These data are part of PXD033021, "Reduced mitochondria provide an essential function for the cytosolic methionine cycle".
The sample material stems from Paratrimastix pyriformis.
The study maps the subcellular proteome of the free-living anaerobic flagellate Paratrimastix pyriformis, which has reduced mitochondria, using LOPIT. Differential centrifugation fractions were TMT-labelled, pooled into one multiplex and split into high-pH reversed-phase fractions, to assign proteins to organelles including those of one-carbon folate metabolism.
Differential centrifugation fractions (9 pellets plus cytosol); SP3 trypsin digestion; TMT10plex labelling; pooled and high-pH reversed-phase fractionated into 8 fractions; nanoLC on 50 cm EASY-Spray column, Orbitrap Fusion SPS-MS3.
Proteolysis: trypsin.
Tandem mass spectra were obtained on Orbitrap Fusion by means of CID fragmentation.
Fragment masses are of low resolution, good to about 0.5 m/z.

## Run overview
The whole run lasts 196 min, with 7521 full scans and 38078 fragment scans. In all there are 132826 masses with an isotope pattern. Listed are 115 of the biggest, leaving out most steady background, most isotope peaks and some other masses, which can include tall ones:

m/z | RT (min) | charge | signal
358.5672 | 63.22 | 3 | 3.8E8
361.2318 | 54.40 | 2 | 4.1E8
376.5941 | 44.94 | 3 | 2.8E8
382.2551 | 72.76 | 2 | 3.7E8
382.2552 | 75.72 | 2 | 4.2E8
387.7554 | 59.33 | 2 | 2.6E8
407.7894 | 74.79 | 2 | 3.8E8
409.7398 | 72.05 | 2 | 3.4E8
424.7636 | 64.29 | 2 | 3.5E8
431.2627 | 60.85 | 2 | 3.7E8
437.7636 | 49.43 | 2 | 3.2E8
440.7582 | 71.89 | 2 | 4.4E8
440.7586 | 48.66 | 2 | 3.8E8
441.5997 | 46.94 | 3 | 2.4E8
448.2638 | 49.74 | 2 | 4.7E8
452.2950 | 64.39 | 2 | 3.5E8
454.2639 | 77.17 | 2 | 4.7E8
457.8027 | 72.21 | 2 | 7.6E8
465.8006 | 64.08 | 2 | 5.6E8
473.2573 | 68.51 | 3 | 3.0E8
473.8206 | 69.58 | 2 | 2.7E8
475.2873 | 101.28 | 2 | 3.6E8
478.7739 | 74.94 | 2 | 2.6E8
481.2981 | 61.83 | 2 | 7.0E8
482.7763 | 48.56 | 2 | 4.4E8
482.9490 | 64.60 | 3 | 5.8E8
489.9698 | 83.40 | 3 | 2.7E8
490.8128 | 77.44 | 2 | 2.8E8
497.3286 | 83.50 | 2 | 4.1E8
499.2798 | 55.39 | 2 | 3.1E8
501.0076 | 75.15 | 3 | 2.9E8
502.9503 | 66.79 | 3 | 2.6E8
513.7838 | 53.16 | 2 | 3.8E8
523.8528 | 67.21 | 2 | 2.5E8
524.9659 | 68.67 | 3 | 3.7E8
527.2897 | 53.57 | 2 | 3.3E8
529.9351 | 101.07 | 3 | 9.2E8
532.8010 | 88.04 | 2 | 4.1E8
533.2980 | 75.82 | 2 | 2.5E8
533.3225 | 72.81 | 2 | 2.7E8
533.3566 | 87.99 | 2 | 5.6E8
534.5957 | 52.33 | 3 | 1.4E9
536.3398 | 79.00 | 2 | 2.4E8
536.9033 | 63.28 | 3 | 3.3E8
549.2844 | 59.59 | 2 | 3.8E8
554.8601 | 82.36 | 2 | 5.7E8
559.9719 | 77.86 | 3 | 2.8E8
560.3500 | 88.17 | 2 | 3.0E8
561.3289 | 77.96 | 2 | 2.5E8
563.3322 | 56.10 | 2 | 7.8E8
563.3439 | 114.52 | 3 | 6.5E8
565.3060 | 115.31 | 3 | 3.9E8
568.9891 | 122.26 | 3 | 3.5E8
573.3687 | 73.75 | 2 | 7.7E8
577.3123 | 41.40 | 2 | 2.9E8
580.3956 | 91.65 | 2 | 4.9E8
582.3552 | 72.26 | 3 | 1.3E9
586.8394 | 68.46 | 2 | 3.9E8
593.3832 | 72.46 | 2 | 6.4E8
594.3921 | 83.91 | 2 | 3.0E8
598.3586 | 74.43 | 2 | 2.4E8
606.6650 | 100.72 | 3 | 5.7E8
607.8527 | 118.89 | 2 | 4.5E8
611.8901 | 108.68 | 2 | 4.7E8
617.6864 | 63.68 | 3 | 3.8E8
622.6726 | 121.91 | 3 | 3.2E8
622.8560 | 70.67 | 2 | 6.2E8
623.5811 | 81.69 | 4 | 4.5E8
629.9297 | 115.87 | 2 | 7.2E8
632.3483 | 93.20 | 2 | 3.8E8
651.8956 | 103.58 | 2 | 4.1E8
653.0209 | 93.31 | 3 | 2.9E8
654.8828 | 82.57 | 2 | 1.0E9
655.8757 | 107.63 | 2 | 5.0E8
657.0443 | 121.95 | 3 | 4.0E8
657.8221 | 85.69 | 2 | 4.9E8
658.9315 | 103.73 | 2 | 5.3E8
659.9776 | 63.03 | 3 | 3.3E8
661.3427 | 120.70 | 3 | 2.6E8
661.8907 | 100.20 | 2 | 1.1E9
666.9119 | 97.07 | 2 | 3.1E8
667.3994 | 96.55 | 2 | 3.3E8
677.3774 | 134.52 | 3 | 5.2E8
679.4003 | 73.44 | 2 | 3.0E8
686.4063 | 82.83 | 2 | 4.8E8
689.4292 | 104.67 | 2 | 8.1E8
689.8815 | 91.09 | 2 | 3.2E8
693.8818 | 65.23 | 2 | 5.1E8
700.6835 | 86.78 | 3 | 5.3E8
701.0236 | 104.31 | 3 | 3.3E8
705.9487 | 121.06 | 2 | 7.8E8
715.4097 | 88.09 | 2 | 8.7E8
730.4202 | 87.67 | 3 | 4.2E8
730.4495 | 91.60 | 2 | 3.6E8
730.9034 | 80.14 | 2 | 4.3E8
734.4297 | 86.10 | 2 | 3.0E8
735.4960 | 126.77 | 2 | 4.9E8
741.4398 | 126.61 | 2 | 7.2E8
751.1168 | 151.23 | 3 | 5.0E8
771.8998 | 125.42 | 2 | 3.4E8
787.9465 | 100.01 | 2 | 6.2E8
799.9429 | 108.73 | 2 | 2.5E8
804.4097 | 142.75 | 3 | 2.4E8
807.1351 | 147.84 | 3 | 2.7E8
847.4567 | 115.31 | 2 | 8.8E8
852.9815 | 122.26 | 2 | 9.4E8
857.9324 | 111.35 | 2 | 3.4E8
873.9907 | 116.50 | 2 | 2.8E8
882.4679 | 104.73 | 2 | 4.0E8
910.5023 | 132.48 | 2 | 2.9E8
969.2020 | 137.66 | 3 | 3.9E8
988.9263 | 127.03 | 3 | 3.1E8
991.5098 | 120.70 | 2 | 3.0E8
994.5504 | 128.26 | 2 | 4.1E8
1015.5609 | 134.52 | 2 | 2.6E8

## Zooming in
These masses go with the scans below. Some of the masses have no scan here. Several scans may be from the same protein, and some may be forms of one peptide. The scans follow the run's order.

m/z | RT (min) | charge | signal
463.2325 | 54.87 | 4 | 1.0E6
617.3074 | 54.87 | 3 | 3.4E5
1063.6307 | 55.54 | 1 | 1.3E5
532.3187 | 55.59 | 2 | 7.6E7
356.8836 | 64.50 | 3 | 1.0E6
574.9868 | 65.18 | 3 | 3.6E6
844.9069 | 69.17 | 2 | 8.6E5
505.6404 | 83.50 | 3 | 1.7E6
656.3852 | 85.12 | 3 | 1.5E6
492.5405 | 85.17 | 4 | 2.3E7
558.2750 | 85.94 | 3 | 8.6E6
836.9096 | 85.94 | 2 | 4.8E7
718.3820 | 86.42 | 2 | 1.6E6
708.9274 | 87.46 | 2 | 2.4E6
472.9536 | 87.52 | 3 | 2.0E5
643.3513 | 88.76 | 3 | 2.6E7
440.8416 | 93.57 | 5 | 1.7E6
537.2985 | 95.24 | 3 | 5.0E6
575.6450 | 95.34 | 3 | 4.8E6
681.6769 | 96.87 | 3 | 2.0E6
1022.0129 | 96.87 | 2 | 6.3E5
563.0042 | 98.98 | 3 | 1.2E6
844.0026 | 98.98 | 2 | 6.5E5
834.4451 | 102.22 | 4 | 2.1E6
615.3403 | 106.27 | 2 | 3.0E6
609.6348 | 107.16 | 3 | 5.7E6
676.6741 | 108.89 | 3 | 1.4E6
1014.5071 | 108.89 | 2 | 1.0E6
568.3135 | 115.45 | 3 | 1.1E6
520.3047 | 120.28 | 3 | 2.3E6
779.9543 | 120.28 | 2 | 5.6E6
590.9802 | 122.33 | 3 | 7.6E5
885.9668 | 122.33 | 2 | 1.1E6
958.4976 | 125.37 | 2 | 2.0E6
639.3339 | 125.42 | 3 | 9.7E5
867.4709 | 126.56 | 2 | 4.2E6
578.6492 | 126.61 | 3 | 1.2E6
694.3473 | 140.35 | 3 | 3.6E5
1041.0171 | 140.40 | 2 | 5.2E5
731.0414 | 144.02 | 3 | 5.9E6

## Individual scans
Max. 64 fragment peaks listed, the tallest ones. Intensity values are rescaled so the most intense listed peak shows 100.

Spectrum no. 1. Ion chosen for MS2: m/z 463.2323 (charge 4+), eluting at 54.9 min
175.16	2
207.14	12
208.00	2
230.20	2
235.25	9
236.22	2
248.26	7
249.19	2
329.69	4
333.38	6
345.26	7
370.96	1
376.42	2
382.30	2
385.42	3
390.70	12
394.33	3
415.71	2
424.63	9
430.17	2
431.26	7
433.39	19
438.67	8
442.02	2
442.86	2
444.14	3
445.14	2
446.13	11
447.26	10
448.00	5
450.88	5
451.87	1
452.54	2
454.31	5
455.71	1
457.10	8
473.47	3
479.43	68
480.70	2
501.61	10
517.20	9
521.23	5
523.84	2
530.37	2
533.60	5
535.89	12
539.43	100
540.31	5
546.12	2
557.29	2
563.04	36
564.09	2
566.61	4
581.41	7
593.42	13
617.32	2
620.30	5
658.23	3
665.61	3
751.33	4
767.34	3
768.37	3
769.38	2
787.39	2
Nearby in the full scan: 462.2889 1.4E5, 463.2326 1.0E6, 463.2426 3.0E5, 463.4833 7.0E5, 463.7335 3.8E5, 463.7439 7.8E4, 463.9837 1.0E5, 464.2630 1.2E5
Labelled peaks: 175.16 y1, 390.70 b5^2, 446.13 b2-18, 450.88 y7^2, 479.43 y8^2, 521.23 y4, 535.89 y9^2, 593.42 y10^2, 658.23 y5, 787.39 y6
Peptide: (tmt)-YANSDIGIEHMNTR
Assignment confidence: near certain, 99%
From: Aminomethyltransferase (PAPYR_11848, A0ABQ8U2Y0)

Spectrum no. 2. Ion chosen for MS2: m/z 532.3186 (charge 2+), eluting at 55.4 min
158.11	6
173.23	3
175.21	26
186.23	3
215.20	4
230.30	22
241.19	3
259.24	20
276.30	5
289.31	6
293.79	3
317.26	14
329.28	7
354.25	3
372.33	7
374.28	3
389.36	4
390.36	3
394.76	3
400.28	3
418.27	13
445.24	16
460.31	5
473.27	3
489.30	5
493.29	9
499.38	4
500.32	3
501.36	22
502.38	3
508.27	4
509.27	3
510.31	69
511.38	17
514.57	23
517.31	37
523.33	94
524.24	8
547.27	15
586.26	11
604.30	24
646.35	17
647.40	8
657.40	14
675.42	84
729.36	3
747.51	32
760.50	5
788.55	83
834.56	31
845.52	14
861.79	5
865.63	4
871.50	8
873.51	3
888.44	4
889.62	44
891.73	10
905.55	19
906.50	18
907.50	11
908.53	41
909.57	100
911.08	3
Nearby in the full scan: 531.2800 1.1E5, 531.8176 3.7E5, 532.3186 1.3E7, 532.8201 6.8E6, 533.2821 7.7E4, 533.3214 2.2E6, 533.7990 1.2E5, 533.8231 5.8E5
Labelled peaks: 158.11 y1-17, 175.21 y1, 259.24 y2-17, 276.30 y2, 289.31 a1, 317.26 b1, 372.33 y3-17, 374.28 y7^2, 389.36 y3, 400.28 b2-18, 418.27 b2, 460.31 y4, 489.30 a3, 499.38 b3-18, 517.31 b3, 523.33 prec-18^2, 547.27 y5, 586.26 b4-18, 604.30 b4, 646.35 y6, 657.40 b5-18, 675.42 b5, 747.51 y7, 760.50 a6, 788.55 b6, 871.50 b7-18, 889.62 b7
Peptide: (tmt)-STVSALTR
Assignment confidence: near certain, 99%
From: Ribosomal protein L32 (PAPYR_203, A0ABQ8UV44)

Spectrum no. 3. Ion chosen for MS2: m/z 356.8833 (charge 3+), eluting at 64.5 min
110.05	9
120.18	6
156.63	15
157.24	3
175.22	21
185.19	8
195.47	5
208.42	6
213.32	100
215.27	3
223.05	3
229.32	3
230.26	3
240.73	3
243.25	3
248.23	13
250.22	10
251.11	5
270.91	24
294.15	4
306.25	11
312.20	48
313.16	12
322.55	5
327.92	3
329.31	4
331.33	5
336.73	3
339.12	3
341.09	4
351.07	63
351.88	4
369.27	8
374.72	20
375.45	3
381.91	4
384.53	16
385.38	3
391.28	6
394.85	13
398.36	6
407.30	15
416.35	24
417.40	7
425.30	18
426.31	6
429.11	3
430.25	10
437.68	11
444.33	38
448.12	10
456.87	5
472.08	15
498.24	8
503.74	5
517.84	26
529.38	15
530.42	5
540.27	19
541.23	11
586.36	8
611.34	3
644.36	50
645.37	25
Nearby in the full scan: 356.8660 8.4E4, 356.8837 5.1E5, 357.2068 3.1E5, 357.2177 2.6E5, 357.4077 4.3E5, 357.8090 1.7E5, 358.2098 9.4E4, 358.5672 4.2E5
Labelled peaks: 110.05 Imm-H, 156.63 y2^2, 175.22 y1, 213.32 y3^2, 270.91 y4^2, 294.15 y2-18, 312.20 y2, 329.31 b1, 351.07 prec-18^3, 407.30 y3-18, 416.35 b2, 417.40 b2 iso1, 425.30 y3, 426.31 y3 iso1, 448.12 b6^2, 529.38 b3, 530.42 b3 iso1, 540.27 y4, 644.36 b4, 645.37 b4 iso1
Peptide: (tmt)-VSLDLHR
Assignment confidence: near certain, 99%
From: V-type proton ATPase subunit G (PAPYR_2501, A0ABQ8URV0)

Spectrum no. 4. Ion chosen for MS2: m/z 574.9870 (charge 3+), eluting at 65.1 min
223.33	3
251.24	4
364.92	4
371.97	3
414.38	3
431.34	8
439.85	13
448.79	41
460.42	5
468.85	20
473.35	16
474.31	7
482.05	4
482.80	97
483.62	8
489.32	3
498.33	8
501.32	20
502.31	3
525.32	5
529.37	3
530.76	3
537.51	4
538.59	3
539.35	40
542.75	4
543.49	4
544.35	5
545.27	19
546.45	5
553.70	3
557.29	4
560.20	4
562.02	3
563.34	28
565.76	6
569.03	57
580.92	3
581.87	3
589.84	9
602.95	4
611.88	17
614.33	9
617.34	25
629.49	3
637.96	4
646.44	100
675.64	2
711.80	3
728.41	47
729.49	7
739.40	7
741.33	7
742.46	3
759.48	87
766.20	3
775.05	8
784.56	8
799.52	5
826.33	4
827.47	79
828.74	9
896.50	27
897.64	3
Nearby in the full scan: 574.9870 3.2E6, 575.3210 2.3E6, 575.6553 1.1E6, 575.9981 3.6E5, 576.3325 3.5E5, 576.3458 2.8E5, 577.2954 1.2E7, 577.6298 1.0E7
Labelled peaks: 431.34 y4, 439.85 y8-18^2, 448.79 y8^2, 473.35 a3, 482.80 b7^2, 498.33 y9^2, 501.32 b3, 502.31 b3 iso1, 539.35 b8^2, 545.27 y5, 546.45 y5 iso1, 569.03 prec-18^3, 589.84 b9^2, 611.88 y11^2, 614.33 b4, 646.44 y6, 728.41 b5, 729.49 b5 iso1, 739.40 b12^2, 759.48 y7, 775.05 b13^2, 827.47 b6, 896.50 y8, 897.64 y8 iso1
Peptide: (tmt)-AAELNVHLTNGQAR
Assignment confidence: near certain, 99%
From: Ribosomal protein L32 (PAPYR_203, A0ABQ8UV44)

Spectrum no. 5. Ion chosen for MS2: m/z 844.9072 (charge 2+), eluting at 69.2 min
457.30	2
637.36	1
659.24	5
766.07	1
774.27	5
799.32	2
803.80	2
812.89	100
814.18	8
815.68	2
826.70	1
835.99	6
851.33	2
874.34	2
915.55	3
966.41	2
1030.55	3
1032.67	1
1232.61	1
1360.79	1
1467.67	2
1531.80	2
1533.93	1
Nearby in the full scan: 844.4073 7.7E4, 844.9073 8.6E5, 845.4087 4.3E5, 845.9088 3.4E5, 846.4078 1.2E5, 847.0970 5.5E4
Labelled peaks: 457.30 b3, 637.36 y3, 659.24 b5, 774.27 b6, 835.99 prec-18^2, 915.55 y5, 1030.55 y6
Peptide: (tmt)-GGISDDMM(ox)C(cam)TK(tmt)
Assignment confidence: toss-up, 60%
Competing matches: (tmt)-GGISDDM(ox)MC(cam)TK(tmt) [long shot, 30%]
From: Aminomethyltransferase (PAPYR_11848, A0ABQ8U2Y0)

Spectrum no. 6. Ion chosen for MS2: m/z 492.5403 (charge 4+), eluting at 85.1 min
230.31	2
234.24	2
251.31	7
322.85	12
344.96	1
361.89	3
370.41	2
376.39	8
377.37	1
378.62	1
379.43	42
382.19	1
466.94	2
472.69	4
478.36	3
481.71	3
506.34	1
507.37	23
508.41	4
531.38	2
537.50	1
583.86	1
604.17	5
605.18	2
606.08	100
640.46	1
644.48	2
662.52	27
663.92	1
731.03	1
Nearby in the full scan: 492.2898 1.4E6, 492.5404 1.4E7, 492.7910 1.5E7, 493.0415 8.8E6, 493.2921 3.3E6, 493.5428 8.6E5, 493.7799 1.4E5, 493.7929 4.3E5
Labelled peaks: 322.85 y3^2, 376.39 y1, 377.37 y1 iso1, 379.43 y4^2, 466.94 b4^2, 507.37 y2, 508.41 y2 iso1, 606.08 b6^2, 662.52 b7^2
Peptide: (tmt)-K(tmt)TPFYDLHMK(tmt)
Assignment confidence: near certain, 99%
From: Aminomethyltransferase (PAPYR_11848, A0ABQ8U2Y0)

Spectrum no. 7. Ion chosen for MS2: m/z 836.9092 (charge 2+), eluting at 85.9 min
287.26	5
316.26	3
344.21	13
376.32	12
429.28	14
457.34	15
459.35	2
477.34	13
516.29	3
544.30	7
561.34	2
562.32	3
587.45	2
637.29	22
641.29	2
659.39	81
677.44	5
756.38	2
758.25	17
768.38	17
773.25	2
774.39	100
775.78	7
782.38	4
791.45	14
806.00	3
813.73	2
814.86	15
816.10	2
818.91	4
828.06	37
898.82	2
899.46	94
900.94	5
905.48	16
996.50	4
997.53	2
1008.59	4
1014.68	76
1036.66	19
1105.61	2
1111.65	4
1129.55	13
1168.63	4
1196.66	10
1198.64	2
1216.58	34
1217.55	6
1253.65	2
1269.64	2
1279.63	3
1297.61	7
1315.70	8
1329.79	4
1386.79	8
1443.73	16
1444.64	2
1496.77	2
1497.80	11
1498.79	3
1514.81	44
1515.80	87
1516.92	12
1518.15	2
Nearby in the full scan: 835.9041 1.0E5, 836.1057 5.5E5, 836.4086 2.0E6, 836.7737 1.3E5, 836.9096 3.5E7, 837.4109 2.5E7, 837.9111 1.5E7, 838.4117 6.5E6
Labelled peaks: 287.26 b1, 316.26 a2, 344.21 b2, 376.32 y1, 429.28 a3, 457.34 b3, 459.35 y2-18, 477.34 y2, 516.29 a4, 544.30 b4, 637.29 y3, 641.29 b5-18, 659.39 b5, 756.38 b6-18, 768.38 y4, 774.39 b6, 828.06 prec-18^2, 899.46 y5, 905.48 b7, 996.50 y6-18, 1008.59 a8, 1014.68 y6, 1036.66 b8, 1111.65 y7-18, 1129.55 y7, 1168.63 a9, 1196.66 b9, 1198.64 y8-18, 1216.58 y8, 1217.55 y8 iso1, 1279.63 b10-18, 1297.61 b10, 1329.79 y9, 1386.79 y10
Peptide: (tmt)-GGISDDMMC(cam)TK(tmt)
Assignment confidence: near certain, 99%
From: Aminomethyltransferase (PAPYR_11848, A0ABQ8U2Y0)

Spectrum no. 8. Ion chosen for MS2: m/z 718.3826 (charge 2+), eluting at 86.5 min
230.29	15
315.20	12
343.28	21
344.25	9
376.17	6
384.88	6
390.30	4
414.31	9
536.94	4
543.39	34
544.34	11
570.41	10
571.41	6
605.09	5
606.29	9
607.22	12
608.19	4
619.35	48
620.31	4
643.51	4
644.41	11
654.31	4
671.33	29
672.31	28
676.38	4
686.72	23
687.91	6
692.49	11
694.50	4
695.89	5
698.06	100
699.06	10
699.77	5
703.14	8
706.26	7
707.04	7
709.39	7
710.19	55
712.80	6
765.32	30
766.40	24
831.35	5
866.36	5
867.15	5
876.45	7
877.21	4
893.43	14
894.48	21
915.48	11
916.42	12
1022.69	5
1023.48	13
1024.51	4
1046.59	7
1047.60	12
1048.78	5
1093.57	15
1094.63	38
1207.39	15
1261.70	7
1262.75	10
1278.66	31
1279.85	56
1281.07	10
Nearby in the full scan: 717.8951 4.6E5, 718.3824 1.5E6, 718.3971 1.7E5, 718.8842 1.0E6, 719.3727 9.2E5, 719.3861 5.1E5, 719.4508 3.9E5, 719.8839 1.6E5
Labelled peaks: 315.20 a1, 343.28 b1, 390.30 y3, 414.31 b2, 543.39 b3, 544.34 b3 iso1, 643.51 a4, 654.31 b4-17, 671.33 b4, 709.39 prec-18^2, 710.19 prec-17^2, 765.32 y6, 876.45 y7-17, 893.43 y7, 915.48 b6, 1046.59 b7, 1093.57 y9, 1261.70 b9
Peptide: (tmt)-LAEQPFMSQR
Assignment confidence: near certain, 99%
From: Aminomethyltransferase (PAPYR_11848, A0ABQ8U2Y0)

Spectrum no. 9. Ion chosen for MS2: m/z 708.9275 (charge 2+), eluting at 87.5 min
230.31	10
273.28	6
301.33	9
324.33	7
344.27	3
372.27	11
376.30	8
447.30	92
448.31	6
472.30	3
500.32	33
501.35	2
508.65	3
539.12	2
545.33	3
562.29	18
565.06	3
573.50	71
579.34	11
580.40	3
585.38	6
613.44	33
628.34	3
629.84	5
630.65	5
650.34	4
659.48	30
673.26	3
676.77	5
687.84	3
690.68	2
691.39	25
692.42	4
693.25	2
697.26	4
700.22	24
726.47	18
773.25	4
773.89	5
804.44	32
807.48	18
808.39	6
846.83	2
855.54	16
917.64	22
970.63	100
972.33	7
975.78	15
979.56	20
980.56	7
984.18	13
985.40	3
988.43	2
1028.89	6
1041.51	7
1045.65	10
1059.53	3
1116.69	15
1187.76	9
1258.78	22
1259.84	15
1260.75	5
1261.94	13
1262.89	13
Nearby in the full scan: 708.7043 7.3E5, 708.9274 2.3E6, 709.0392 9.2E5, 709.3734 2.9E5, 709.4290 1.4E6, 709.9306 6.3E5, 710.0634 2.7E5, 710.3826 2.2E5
Labelled peaks: 273.28 a1, 301.33 b1, 344.27 a2, 372.27 b2, 376.30 y1, 447.30 y2, 448.31 y2 iso1, 472.30 a3, 500.32 b3, 501.35 b3 iso1, 545.33 y3-17, 562.29 y3, 585.38 a4, 613.44 b4, 691.39 y4, 692.42 y4 iso1, 700.22 prec-18^2, 726.47 b5, 804.44 y5, 855.54 b6, 917.64 y6, 970.63 b7, 1041.51 b8, 1045.65 y7, 1116.69 y8
Peptide: (tmt)-AAQIIEDAK(tmt)
Assignment confidence: near certain, 99%
From: V-type proton ATPase subunit G (PAPYR_2501, A0ABQ8URV0)

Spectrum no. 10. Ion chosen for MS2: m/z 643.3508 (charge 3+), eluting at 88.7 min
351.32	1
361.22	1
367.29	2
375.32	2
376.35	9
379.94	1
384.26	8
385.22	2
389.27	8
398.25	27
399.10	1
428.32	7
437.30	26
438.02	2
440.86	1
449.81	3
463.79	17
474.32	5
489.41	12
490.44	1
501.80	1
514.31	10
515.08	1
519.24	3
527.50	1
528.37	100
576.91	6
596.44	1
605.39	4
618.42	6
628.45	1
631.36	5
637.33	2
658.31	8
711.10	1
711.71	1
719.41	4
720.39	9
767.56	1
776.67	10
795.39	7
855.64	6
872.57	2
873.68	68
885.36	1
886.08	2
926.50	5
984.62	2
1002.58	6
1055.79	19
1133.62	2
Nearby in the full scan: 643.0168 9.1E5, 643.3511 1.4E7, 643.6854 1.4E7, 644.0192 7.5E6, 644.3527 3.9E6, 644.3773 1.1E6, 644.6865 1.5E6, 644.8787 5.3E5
Labelled peaks: 376.35 y1, 398.25 b5^2, 428.32 y6-18^2, 437.30 y6^2, 463.79 b6^2, 474.32 b2, 489.41 y2, 490.44 y2 iso1, 519.24 b7-18^2, 528.37 b7^2, 576.91 b8^2, 605.39 b9^2, 618.42 y3, 658.31 b4, 720.39 b11^2, 776.67 y5 or b12^2, 795.39 b5, 873.68 y6, 926.50 b6, 984.62 y7-18, 1002.58 y7
Peptide: (tmt)-MLPSHMEPGTELK(tmt)
Assignment confidence: near certain, 99%
From: Aminomethyltransferase (PAPYR_11848, A0ABQ8U2Y0)

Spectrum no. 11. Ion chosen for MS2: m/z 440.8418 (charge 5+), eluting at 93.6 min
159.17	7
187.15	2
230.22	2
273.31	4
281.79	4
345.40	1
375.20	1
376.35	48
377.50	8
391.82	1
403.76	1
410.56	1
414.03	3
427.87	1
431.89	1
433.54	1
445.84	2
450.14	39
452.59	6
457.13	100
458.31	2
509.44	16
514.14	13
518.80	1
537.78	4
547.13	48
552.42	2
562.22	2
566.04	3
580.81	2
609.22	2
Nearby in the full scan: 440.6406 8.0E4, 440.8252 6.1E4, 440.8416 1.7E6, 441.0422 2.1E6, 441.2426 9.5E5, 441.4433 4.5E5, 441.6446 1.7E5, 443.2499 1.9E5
Labelled peaks: 159.17 Imm-W, 281.79 y2^2, 376.35 y1, 377.50 y1 iso1, 452.59 y5^2, 509.44 b10^3, 547.13 b11^3
Peptide: (tmt)-DWNHIQHHLDLWK(tmt)
Assignment confidence: toss-up, 50%
From: Aminomethyltransferase (PAPYR_11848, A0ABQ8U2Y0), if the peptide is right

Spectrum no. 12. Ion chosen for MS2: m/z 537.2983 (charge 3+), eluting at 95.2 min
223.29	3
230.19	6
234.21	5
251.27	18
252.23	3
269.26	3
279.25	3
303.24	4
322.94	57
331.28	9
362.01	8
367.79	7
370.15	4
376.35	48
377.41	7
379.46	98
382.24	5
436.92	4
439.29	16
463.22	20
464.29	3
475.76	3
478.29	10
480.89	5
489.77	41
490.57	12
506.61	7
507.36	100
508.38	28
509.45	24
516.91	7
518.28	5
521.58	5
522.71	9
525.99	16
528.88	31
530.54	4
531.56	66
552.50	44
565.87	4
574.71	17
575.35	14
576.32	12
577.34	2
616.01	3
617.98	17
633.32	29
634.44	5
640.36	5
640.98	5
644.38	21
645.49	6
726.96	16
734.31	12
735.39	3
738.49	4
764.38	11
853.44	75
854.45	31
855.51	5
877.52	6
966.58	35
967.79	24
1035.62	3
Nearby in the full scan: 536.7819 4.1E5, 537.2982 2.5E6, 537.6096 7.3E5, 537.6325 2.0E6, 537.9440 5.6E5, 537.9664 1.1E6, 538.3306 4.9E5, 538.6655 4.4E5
Against scan 6, this peptide measures about 357.26 Da lighter. The peaks in common include scan 6's y1, y2, y3^2 and y4^2.
Labelled peaks: 303.24 a1, 322.94 y3^2, 331.28 b1, 376.35 y1, 377.41 y1 iso1, 379.46 y4^2, 436.92 y5^2, 507.36 y2, 508.38 y2 iso1, 518.28 y6^2, 531.56 prec-18^3, 552.50 b7^2, 575.35 b3, 617.98 b8^2, 640.36 y8^2, 644.38 y3, 645.49 y3 iso1, 738.49 b4, 853.44 b5, 854.45 b5 iso1, 966.58 b6, 1035.62 y6
Peptide: (tmt)-TPFYDLHMK(tmt)
Assignment confidence: near certain, 99%
From: Aminomethyltransferase (PAPYR_11848, A0ABQ8U2Y0)

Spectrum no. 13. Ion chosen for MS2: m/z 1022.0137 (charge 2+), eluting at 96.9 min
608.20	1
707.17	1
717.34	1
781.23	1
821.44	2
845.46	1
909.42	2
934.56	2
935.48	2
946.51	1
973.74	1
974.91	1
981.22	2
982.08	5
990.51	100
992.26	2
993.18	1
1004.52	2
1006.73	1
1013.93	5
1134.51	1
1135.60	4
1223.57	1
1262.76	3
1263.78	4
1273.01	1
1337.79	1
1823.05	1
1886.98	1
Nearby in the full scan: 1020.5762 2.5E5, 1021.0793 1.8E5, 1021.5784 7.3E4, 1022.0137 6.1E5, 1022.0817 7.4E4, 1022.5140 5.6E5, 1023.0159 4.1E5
Labelled peaks: 909.42 y7, 1013.93 prec-17^2, 1134.51 b8, 1262.76 b9
Peptide: (tmt)-YTNVNLAEQPFM(ox)SQR
Assignment confidence: very likely, 90%
From: Aminomethyltransferase (PAPYR_11848, A0ABQ8U2Y0)

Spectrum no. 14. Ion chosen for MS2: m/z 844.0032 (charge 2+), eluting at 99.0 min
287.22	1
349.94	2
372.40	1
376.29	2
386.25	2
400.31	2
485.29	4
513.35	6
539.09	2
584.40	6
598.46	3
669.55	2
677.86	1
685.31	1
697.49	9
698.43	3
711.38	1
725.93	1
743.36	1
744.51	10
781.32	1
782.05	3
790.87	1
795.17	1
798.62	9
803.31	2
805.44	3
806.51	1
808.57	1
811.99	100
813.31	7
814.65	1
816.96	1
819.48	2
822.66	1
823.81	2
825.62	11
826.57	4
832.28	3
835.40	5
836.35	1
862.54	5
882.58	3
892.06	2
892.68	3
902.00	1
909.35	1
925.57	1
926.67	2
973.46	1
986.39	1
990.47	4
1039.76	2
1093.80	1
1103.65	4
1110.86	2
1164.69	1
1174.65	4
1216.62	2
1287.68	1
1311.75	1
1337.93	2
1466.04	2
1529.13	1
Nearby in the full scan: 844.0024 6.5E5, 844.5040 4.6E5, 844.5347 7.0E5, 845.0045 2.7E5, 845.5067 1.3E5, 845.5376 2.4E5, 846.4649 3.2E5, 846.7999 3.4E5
Labelled peaks: 376.29 y1, 400.31 b2, 485.29 a3, 513.35 b3, 584.40 b4, 669.55 a5, 697.49 b5, 698.43 b5 iso1, 805.44 y5, 806.51 y5 iso1, 825.62 b6, 826.57 b6 iso1, 862.54 y6, 882.58 b7, 990.47 y7, 1103.65 y8, 1164.69 b10, 1174.65 y9, 1311.75 b11
Peptide: (tmt)-GLLAIQGPNAM(ox)K(tmt)
Assignment confidence: near certain, 99%
From: Aminomethyltransferase (PAPYR_11848, A0ABQ8U2Y0)

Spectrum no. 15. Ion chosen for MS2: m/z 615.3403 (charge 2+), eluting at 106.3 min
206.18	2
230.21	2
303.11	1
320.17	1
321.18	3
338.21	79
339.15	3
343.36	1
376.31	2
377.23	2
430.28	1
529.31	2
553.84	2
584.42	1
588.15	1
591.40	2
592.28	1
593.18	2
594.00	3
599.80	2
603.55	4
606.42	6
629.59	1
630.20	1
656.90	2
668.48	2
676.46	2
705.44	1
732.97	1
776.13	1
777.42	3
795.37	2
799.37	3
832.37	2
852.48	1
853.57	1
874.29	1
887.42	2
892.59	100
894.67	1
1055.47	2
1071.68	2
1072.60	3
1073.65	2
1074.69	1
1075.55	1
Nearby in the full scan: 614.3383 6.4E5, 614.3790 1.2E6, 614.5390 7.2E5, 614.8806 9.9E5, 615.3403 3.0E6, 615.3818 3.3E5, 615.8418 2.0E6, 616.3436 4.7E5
Labelled peaks: 321.18 y2-17, 338.21 y2, 529.31 b3, 606.42 prec-18^2, 676.46 b4, 777.42 b5, 892.59 b6
Peptide: (tmt)-LSVFTN(deam)YR
Assignment confidence: near certain, 99%
From: Aminomethyltransferase (PAPYR_11848, A0ABQ8U2Y0)

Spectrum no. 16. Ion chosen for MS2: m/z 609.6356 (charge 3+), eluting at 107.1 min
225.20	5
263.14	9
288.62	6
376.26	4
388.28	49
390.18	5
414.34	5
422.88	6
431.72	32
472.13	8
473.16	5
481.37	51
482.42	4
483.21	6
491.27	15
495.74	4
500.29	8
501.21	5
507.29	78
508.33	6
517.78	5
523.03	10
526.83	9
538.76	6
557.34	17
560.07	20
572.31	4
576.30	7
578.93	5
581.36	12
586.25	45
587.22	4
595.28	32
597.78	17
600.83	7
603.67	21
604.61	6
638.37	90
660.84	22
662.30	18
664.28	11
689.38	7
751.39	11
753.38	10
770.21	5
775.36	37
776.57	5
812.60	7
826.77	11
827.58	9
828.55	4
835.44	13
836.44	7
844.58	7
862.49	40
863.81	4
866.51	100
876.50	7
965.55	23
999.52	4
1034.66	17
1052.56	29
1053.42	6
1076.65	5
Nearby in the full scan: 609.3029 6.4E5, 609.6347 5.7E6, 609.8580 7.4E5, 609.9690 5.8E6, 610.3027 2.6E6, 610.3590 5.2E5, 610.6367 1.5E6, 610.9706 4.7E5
Labelled peaks: 388.28 y6^2, 390.18 b1, 431.72 y7^2, 481.37 y8^2, 483.21 b6^2, 491.27 b2, 507.29 y4, 508.33 y4 iso1, 517.78 b7-18^2, 526.83 b7^2, 538.76 y9^2, 576.30 a3, 586.25 b3-18 or b8-18^2, 595.28 b8^2, 638.37 y5, 660.84 b9^2, 689.38 b10^2, 751.39 b4, 753.38 b11^2, 775.36 y6, 826.77 b12^2, 862.49 y7, 866.51 b5, 965.55 b6, 1052.56 b7, 1053.42 b7 iso1, 1076.65 y9
Peptide: (tmt)-C(cam)TIFDVSHMGQFR
Assignment confidence: near certain, 99%
From: Aminomethyltransferase (PAPYR_11848, A0ABQ8U2Y0)

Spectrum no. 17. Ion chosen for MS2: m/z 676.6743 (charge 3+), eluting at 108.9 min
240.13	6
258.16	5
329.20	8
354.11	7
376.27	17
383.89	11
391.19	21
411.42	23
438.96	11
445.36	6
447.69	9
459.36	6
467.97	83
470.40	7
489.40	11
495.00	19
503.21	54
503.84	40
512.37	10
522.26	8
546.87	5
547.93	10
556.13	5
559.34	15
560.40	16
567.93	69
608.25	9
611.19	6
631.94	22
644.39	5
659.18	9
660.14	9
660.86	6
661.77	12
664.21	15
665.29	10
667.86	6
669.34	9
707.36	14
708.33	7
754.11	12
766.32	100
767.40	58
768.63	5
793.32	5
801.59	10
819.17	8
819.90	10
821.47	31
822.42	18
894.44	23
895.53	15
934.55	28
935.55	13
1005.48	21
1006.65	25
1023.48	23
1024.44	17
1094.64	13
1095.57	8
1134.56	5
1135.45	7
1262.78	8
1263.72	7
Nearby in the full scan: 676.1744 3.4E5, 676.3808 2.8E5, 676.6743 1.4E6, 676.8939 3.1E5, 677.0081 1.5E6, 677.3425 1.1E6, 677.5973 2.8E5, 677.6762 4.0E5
Compared with scan 13, the neutral mass is about 15.01 Da lighter. The peaks in common include scan 13's b8 and b9. Moved by the same mass: that scan's y7 to 894.44.
Labelled peaks: 383.89 y6^2, 391.19 y3, 411.42 b5^2, 438.96 y7-18^2, 447.69 y7^2, 467.97 b6^2, 503.21 b7^2, 512.37 y8^2, 522.26 y4, 547.93 y9^2, 567.93 b8^2, 608.25 b3, 631.94 b9^2, 661.77 y11^2, 669.34 y5, 707.36 b4, 708.33 b4 iso1, 754.11 b11^2, 766.32 y6, 767.40 y6 iso1, 819.90 b12^2, 821.47 b5, 822.42 b5 iso1, 894.44 y7, 895.53 y7 iso1, 934.55 b6, 935.55 b6 iso1, 1005.48 b7 or y8-18, 1023.48 y8, 1024.44 y8 iso1, 1094.64 y9, 1095.57 y9 iso1, 1134.56 b8, 1262.78 b9, 1263.72 b9 iso1
Peptide: (tmt)-YTNVNLAEQPFMSQ(deam)R
Assignment confidence: very likely, 95%
From: Aminomethyltransferase (PAPYR_11848, A0ABQ8U2Y0)

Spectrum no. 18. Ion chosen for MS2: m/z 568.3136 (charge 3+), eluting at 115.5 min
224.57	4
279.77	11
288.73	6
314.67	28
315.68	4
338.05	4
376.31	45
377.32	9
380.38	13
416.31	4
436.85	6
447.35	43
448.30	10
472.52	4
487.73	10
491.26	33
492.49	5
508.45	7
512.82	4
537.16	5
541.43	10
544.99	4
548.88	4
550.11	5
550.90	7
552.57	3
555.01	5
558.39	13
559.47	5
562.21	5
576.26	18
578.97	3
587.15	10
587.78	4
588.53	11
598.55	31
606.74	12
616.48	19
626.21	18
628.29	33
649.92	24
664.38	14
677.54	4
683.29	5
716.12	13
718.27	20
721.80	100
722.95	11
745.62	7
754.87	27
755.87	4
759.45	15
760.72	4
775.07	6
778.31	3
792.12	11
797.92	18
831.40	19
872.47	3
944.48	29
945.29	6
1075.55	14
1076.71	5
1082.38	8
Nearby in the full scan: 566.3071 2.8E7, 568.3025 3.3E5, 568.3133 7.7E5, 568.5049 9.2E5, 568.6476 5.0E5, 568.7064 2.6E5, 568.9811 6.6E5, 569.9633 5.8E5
Labelled peaks: 314.67 y3^2, 376.31 y1, 377.32 y1 iso1, 380.38 y4^2, 416.31 b5^2, 436.85 y5^2, 491.26 y2, 587.15 b3, 606.74 b8^2, 628.29 y3, 664.38 b9^2, 718.27 b4, 759.45 y4, 831.40 b5, 872.47 y5, 944.48 b6, 945.29 b6 iso1, 1075.55 b7, 1076.71 b7 iso1
Peptide: (tmt)-DLEMLLMHN(deam)K(tmt)
Assignment confidence: near certain, 99%
From: Ribosomal protein L32 (PAPYR_203, A0ABQ8UV44)

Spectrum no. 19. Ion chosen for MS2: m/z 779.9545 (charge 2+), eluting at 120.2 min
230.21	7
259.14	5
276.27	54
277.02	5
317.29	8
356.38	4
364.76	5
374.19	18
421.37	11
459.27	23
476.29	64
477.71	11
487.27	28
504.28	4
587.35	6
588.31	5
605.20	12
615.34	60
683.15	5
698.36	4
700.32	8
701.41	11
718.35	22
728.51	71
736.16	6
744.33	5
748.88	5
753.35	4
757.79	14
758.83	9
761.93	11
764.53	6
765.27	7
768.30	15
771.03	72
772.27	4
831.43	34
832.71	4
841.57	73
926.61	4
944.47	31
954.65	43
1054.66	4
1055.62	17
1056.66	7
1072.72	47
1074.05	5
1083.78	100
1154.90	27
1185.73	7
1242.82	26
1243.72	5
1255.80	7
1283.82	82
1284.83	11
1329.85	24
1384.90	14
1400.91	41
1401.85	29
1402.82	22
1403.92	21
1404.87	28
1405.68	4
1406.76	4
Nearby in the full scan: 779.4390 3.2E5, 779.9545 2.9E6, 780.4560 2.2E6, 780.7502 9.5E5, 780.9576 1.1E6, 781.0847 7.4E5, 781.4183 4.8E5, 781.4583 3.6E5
Labelled peaks: 259.14 y2-17, 276.27 y2, 317.29 b1, 356.38 b2-18, 374.19 b2, 459.27 a3 or y4-17, 476.29 y4, 487.27 b3, 605.20 y5, 615.34 b4, 701.41 y6-17, 718.35 y6, 728.51 b5, 771.03 prec-18^2, 831.43 y7, 841.57 b6, 944.47 y8, 954.65 b7, 1054.66 y9-18, 1055.62 y9-17 or a8, 1072.72 y9, 1083.78 b8, 1154.90 b9, 1185.73 y10, 1242.82 y11, 1243.72 y11 iso1, 1255.80 a10, 1283.82 b10, 1284.83 b10 iso1, 1384.90 b11
Peptide: (tmt)-SGIQILLEAETR
Assignment confidence: near certain, 99%
From: V-type proton ATPase subunit G (PAPYR_2501, A0ABQ8URV0)

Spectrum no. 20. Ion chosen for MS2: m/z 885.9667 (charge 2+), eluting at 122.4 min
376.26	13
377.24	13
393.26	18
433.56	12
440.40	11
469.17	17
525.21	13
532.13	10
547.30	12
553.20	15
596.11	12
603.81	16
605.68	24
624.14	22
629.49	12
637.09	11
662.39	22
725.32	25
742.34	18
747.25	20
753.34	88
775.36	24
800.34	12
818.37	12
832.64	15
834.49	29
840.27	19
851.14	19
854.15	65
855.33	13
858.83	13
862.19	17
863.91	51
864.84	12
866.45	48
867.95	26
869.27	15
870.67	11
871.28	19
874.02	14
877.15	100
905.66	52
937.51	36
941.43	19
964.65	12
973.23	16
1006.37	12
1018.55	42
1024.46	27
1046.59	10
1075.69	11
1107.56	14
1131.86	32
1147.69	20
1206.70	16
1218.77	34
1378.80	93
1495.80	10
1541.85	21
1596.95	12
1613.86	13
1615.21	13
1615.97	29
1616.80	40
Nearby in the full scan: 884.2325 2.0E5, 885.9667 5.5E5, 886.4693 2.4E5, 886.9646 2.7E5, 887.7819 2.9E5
Relative to scan 2, this peptide measures about 707.30 Da heavier. Recurring here: that scan's y5 and y7. Shifted by that mass: scan 2's b1 to 1024.46 (b7 here), b6 to 1495.80 (b12 here), b7 to 1596.95 (b13 here).
Labelled peaks: 393.26 b1, 525.21 a2, 547.30 y5, 553.20 b2, 624.14 b3, 725.32 a4, 747.25 y7, 753.34 b4, 834.49 y8, 866.45 b5, 877.15 prec-18^2, 905.66 y9, 937.51 b6, 1006.37 b7-18, 1018.55 y10, 1024.46 b7, 1107.56 b8-18, 1147.69 y11, 1206.70 b9-18, 1218.77 y12, 1378.80 y13, 1495.80 b12, 1596.95 b13
Peptide: (tmt)-YC(cam)AEIASTVSALTR
Assignment confidence: near certain, 99%
From: Ribosomal protein L32 (PAPYR_203, A0ABQ8UV44)

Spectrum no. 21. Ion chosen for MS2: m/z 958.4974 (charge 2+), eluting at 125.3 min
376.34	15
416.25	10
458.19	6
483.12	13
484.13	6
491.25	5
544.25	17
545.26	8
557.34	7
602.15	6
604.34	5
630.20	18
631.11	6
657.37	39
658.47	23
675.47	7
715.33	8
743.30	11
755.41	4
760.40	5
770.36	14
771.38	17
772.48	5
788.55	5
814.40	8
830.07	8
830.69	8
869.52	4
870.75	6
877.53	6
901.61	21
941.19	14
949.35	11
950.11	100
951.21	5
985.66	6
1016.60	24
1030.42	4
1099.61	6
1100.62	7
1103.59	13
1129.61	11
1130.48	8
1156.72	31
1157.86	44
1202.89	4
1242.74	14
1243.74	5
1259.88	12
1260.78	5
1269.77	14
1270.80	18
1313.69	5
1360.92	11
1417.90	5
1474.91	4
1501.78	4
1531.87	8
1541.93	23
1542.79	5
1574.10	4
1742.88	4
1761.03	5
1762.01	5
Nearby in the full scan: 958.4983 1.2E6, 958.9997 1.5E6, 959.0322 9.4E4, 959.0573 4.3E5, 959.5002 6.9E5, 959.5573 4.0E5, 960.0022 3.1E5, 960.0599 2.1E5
Labelled peaks: 416.25 y3, 483.12 b5-17, 544.25 y4, 545.26 y4 iso1, 630.20 b6-17, 631.11 b6-17 iso1, 657.37 y5, 743.30 b7-17, 760.40 b7, 770.36 y6, 830.07 y15^2, 869.52 y7, 949.35 prec-18^2, 1030.42 b10-17, 1099.61 y9, 1129.61 b11-17, 1130.48 b11-17 iso1, 1156.72 y10, 1242.74 b12-17, 1243.74 b12-17 iso1, 1269.77 y11
Peptide: QEQGGFLGDDVILQQIR
Assignment confidence: near certain, 99%
From: Aminomethyltransferase (PAPYR_11848, A0ABQ8U2Y0)

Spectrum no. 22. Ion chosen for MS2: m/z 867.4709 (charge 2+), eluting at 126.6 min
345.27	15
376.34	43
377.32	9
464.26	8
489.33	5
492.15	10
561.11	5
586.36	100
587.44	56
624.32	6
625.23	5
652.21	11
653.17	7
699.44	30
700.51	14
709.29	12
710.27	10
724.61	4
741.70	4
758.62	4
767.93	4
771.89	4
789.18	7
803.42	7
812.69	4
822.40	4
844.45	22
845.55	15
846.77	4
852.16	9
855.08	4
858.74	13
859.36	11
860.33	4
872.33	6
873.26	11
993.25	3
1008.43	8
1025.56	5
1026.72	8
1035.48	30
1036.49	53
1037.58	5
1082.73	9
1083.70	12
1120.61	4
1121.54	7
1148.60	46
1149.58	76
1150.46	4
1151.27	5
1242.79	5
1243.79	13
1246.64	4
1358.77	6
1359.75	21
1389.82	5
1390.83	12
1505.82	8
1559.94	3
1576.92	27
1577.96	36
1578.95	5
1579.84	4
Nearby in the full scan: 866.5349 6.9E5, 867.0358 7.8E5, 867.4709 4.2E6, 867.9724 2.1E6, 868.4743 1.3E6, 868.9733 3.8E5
Labelled peaks: 345.27 b1, 376.34 y1, 377.32 y1 iso1, 464.26 a2, 489.33 y2, 492.15 b2, 586.36 y3, 624.32 a3, 652.21 b3, 699.44 y4, 700.51 y4 iso1, 709.29 b4, 844.45 a5 or y5-18, 858.74 prec-18^2, 859.36 prec-17^2, 872.33 b5, 1008.43 y6-17, 1025.56 y6, 1035.48 b6, 1082.73 y7, 1148.60 b7, 1242.79 y8, 1358.77 b9, 1389.82 y9
Peptide: (tmt)-DFC(cam)GYYLPIK(tmt)
Assignment confidence: near certain, 99%
From: Aminomethyltransferase (PAPYR_11848, A0ABQ8U2Y0)

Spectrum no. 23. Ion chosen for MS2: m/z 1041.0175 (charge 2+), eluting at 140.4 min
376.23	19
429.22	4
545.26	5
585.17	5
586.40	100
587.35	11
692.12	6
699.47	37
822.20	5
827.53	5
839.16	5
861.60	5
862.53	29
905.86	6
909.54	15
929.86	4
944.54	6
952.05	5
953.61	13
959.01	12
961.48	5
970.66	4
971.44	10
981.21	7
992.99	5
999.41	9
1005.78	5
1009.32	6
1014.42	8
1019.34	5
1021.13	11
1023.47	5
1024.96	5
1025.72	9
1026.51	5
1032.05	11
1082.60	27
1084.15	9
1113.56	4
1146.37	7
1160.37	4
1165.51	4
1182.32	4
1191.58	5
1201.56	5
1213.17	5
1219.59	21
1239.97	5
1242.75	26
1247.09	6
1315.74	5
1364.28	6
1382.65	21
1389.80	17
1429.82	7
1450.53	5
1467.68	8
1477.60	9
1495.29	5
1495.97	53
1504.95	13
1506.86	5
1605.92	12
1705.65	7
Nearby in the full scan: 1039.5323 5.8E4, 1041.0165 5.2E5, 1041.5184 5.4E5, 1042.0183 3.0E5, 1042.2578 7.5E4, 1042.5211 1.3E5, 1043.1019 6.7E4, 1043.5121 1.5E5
Compared with scan 22, the neutral mass is about 347.09 Da heavier. Recurring here: scan 22's y1, y3, y4, y6, y7, y8 and y9. Shifted by that mass: that scan's b3 to 999.41 (b9 here), b5 to 1219.59 (b11 here), b6 to 1382.65 (b12 here), b7 to 1495.97 (b13 here), b9 to 1705.65 (b15 here).
Labelled peaks: 376.23 y1, 586.40 y3, 587.35 y3 iso1, 699.47 y4, 862.53 y5, 971.44 a9, 999.41 b9, 1025.72 y6, 1032.05 prec-18^2, 1082.60 y7, 1191.58 a11, 1201.56 b11-18, 1219.59 b11, 1242.75 y8, 1382.65 b12, 1389.80 y9, 1467.68 a13, 1477.60 b13-18, 1495.97 b13, 1504.95 y10, 1605.92 y11, 1705.65 b15
Peptide: FGGDVTDFC(cam)GYYLPIK(tmt)
Assignment confidence: near certain, 99%
From: Aminomethyltransferase (PAPYR_11848, A0ABQ8U2Y0)

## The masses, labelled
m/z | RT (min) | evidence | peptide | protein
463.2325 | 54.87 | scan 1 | (tmt)-YANSDIGIEHMNTR | Aminomethyltransferase (A0ABQ8U2Y0)
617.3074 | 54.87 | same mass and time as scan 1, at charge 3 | (tmt)-YANSDIGIEHMNTR | Aminomethyltransferase (A0ABQ8U2Y0)
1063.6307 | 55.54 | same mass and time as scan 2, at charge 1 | (tmt)-STVSALTR | Ribosomal protein L32 (A0ABQ8UV44)
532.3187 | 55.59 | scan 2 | (tmt)-STVSALTR | Ribosomal protein L32 (A0ABQ8UV44)
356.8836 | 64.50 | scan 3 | (tmt)-VSLDLHR | V-type proton ATPase subunit G (A0ABQ8URV0)
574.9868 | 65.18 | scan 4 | (tmt)-AAELNVHLTNGQAR | Ribosomal protein L32 (A0ABQ8UV44)
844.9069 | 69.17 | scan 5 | (tmt)-GGISDDMM(ox)C(cam)TK(tmt) (site uncertain) | Aminomethyltransferase (A0ABQ8U2Y0)
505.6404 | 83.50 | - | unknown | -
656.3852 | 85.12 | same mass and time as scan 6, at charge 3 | (tmt)-K(tmt)TPFYDLHMK(tmt) | Aminomethyltransferase (A0ABQ8U2Y0)
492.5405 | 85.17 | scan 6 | (tmt)-K(tmt)TPFYDLHMK(tmt) | Aminomethyltransferase (A0ABQ8U2Y0)
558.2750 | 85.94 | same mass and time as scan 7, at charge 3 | (tmt)-GGISDDMMC(cam)TK(tmt) | Aminomethyltransferase (A0ABQ8U2Y0)
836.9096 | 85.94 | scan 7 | (tmt)-GGISDDMMC(cam)TK(tmt) | Aminomethyltransferase (A0ABQ8U2Y0)
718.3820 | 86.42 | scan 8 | (tmt)-LAEQPFMSQR | Aminomethyltransferase (A0ABQ8U2Y0)
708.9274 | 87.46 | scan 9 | (tmt)-AAQIIEDAK(tmt) | V-type proton ATPase subunit G (A0ABQ8URV0)
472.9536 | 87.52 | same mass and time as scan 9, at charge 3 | (tmt)-AAQIIEDAK(tmt) | V-type proton ATPase subunit G (A0ABQ8URV0)
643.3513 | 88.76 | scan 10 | (tmt)-MLPSHMEPGTELK(tmt) | Aminomethyltransferase (A0ABQ8U2Y0)
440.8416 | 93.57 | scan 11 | (tmt)-DWNHIQHHLDLWK(tmt) (uncertain) | Aminomethyltransferase (A0ABQ8U2Y0), if the peptide is right
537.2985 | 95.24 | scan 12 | (tmt)-TPFYDLHMK(tmt) | Aminomethyltransferase (A0ABQ8U2Y0)
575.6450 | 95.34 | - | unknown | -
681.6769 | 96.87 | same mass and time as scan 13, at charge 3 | (tmt)-YTNVNLAEQPFM(ox)SQR | Aminomethyltransferase (A0ABQ8U2Y0)
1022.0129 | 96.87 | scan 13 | (tmt)-YTNVNLAEQPFM(ox)SQR | Aminomethyltransferase (A0ABQ8U2Y0)
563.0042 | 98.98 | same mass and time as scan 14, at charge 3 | (tmt)-GLLAIQGPNAM(ox)K(tmt) | Aminomethyltransferase (A0ABQ8U2Y0)
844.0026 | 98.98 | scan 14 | (tmt)-GLLAIQGPNAM(ox)K(tmt) | Aminomethyltransferase (A0ABQ8U2Y0)
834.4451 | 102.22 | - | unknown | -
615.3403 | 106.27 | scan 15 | (tmt)-LSVFTN(deam)YR | Aminomethyltransferase (A0ABQ8U2Y0)
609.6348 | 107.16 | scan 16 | (tmt)-C(cam)TIFDVSHMGQFR | Aminomethyltransferase (A0ABQ8U2Y0)
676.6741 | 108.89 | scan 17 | (tmt)-YTNVNLAEQPFMSQ(deam)R | Aminomethyltransferase (A0ABQ8U2Y0)
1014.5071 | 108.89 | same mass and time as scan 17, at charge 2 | (tmt)-YTNVNLAEQPFMSQ(deam)R | Aminomethyltransferase (A0ABQ8U2Y0)
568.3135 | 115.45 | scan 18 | (tmt)-DLEMLLMHN(deam)K(tmt) | Ribosomal protein L32 (A0ABQ8UV44)
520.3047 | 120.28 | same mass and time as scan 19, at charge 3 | (tmt)-SGIQILLEAETR | V-type proton ATPase subunit G (A0ABQ8URV0)
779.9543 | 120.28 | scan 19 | (tmt)-SGIQILLEAETR | V-type proton ATPase subunit G (A0ABQ8URV0)
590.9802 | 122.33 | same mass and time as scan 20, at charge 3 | (tmt)-YC(cam)AEIASTVSALTR | Ribosomal protein L32 (A0ABQ8UV44)
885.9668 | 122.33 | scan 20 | (tmt)-YC(cam)AEIASTVSALTR | Ribosomal protein L32 (A0ABQ8UV44)
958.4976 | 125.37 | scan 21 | QEQGGFLGDDVILQQIR | Aminomethyltransferase (A0ABQ8U2Y0)
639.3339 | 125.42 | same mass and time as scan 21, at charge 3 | QEQGGFLGDDVILQQIR | Aminomethyltransferase (A0ABQ8U2Y0)
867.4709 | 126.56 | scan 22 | (tmt)-DFC(cam)GYYLPIK(tmt) | Aminomethyltransferase (A0ABQ8U2Y0)
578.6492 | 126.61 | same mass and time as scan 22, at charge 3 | (tmt)-DFC(cam)GYYLPIK(tmt) | Aminomethyltransferase (A0ABQ8U2Y0)
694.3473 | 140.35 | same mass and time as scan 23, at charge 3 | FGGDVTDFC(cam)GYYLPIK(tmt) | Aminomethyltransferase (A0ABQ8U2Y0)
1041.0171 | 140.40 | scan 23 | FGGDVTDFC(cam)GYYLPIK(tmt) | Aminomethyltransferase (A0ABQ8U2Y0)
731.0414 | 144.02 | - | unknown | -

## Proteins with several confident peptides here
- Scans 1, 5, 6, 7, 8, 10, 12, 13, 14, 15, 16, 17, 21, 22 and 23: 13 peptides of Aminomethyltransferase (PAPYR_11848, A0ABQ8U2Y0). These scans cover residues 74-113, 116-128, 156-174, 219-230, 235-249, 337-353 and 409-421 of its 459 residues. Scan 11 may belong here too.
- Scans 2, 4, 18 and 20: 4 peptides of Ribosomal protein L32 (PAPYR_203, A0ABQ8UV44). These scans cover residues 76-85, 87-100 and 107-120 of its 127 residues.
- Scans 3, 9 and 19: 3 peptides of V-type proton ATPase subunit G (PAPYR_2501, A0ABQ8URV0). These scans cover residues 15-35 and 115-121 of its 125 residues.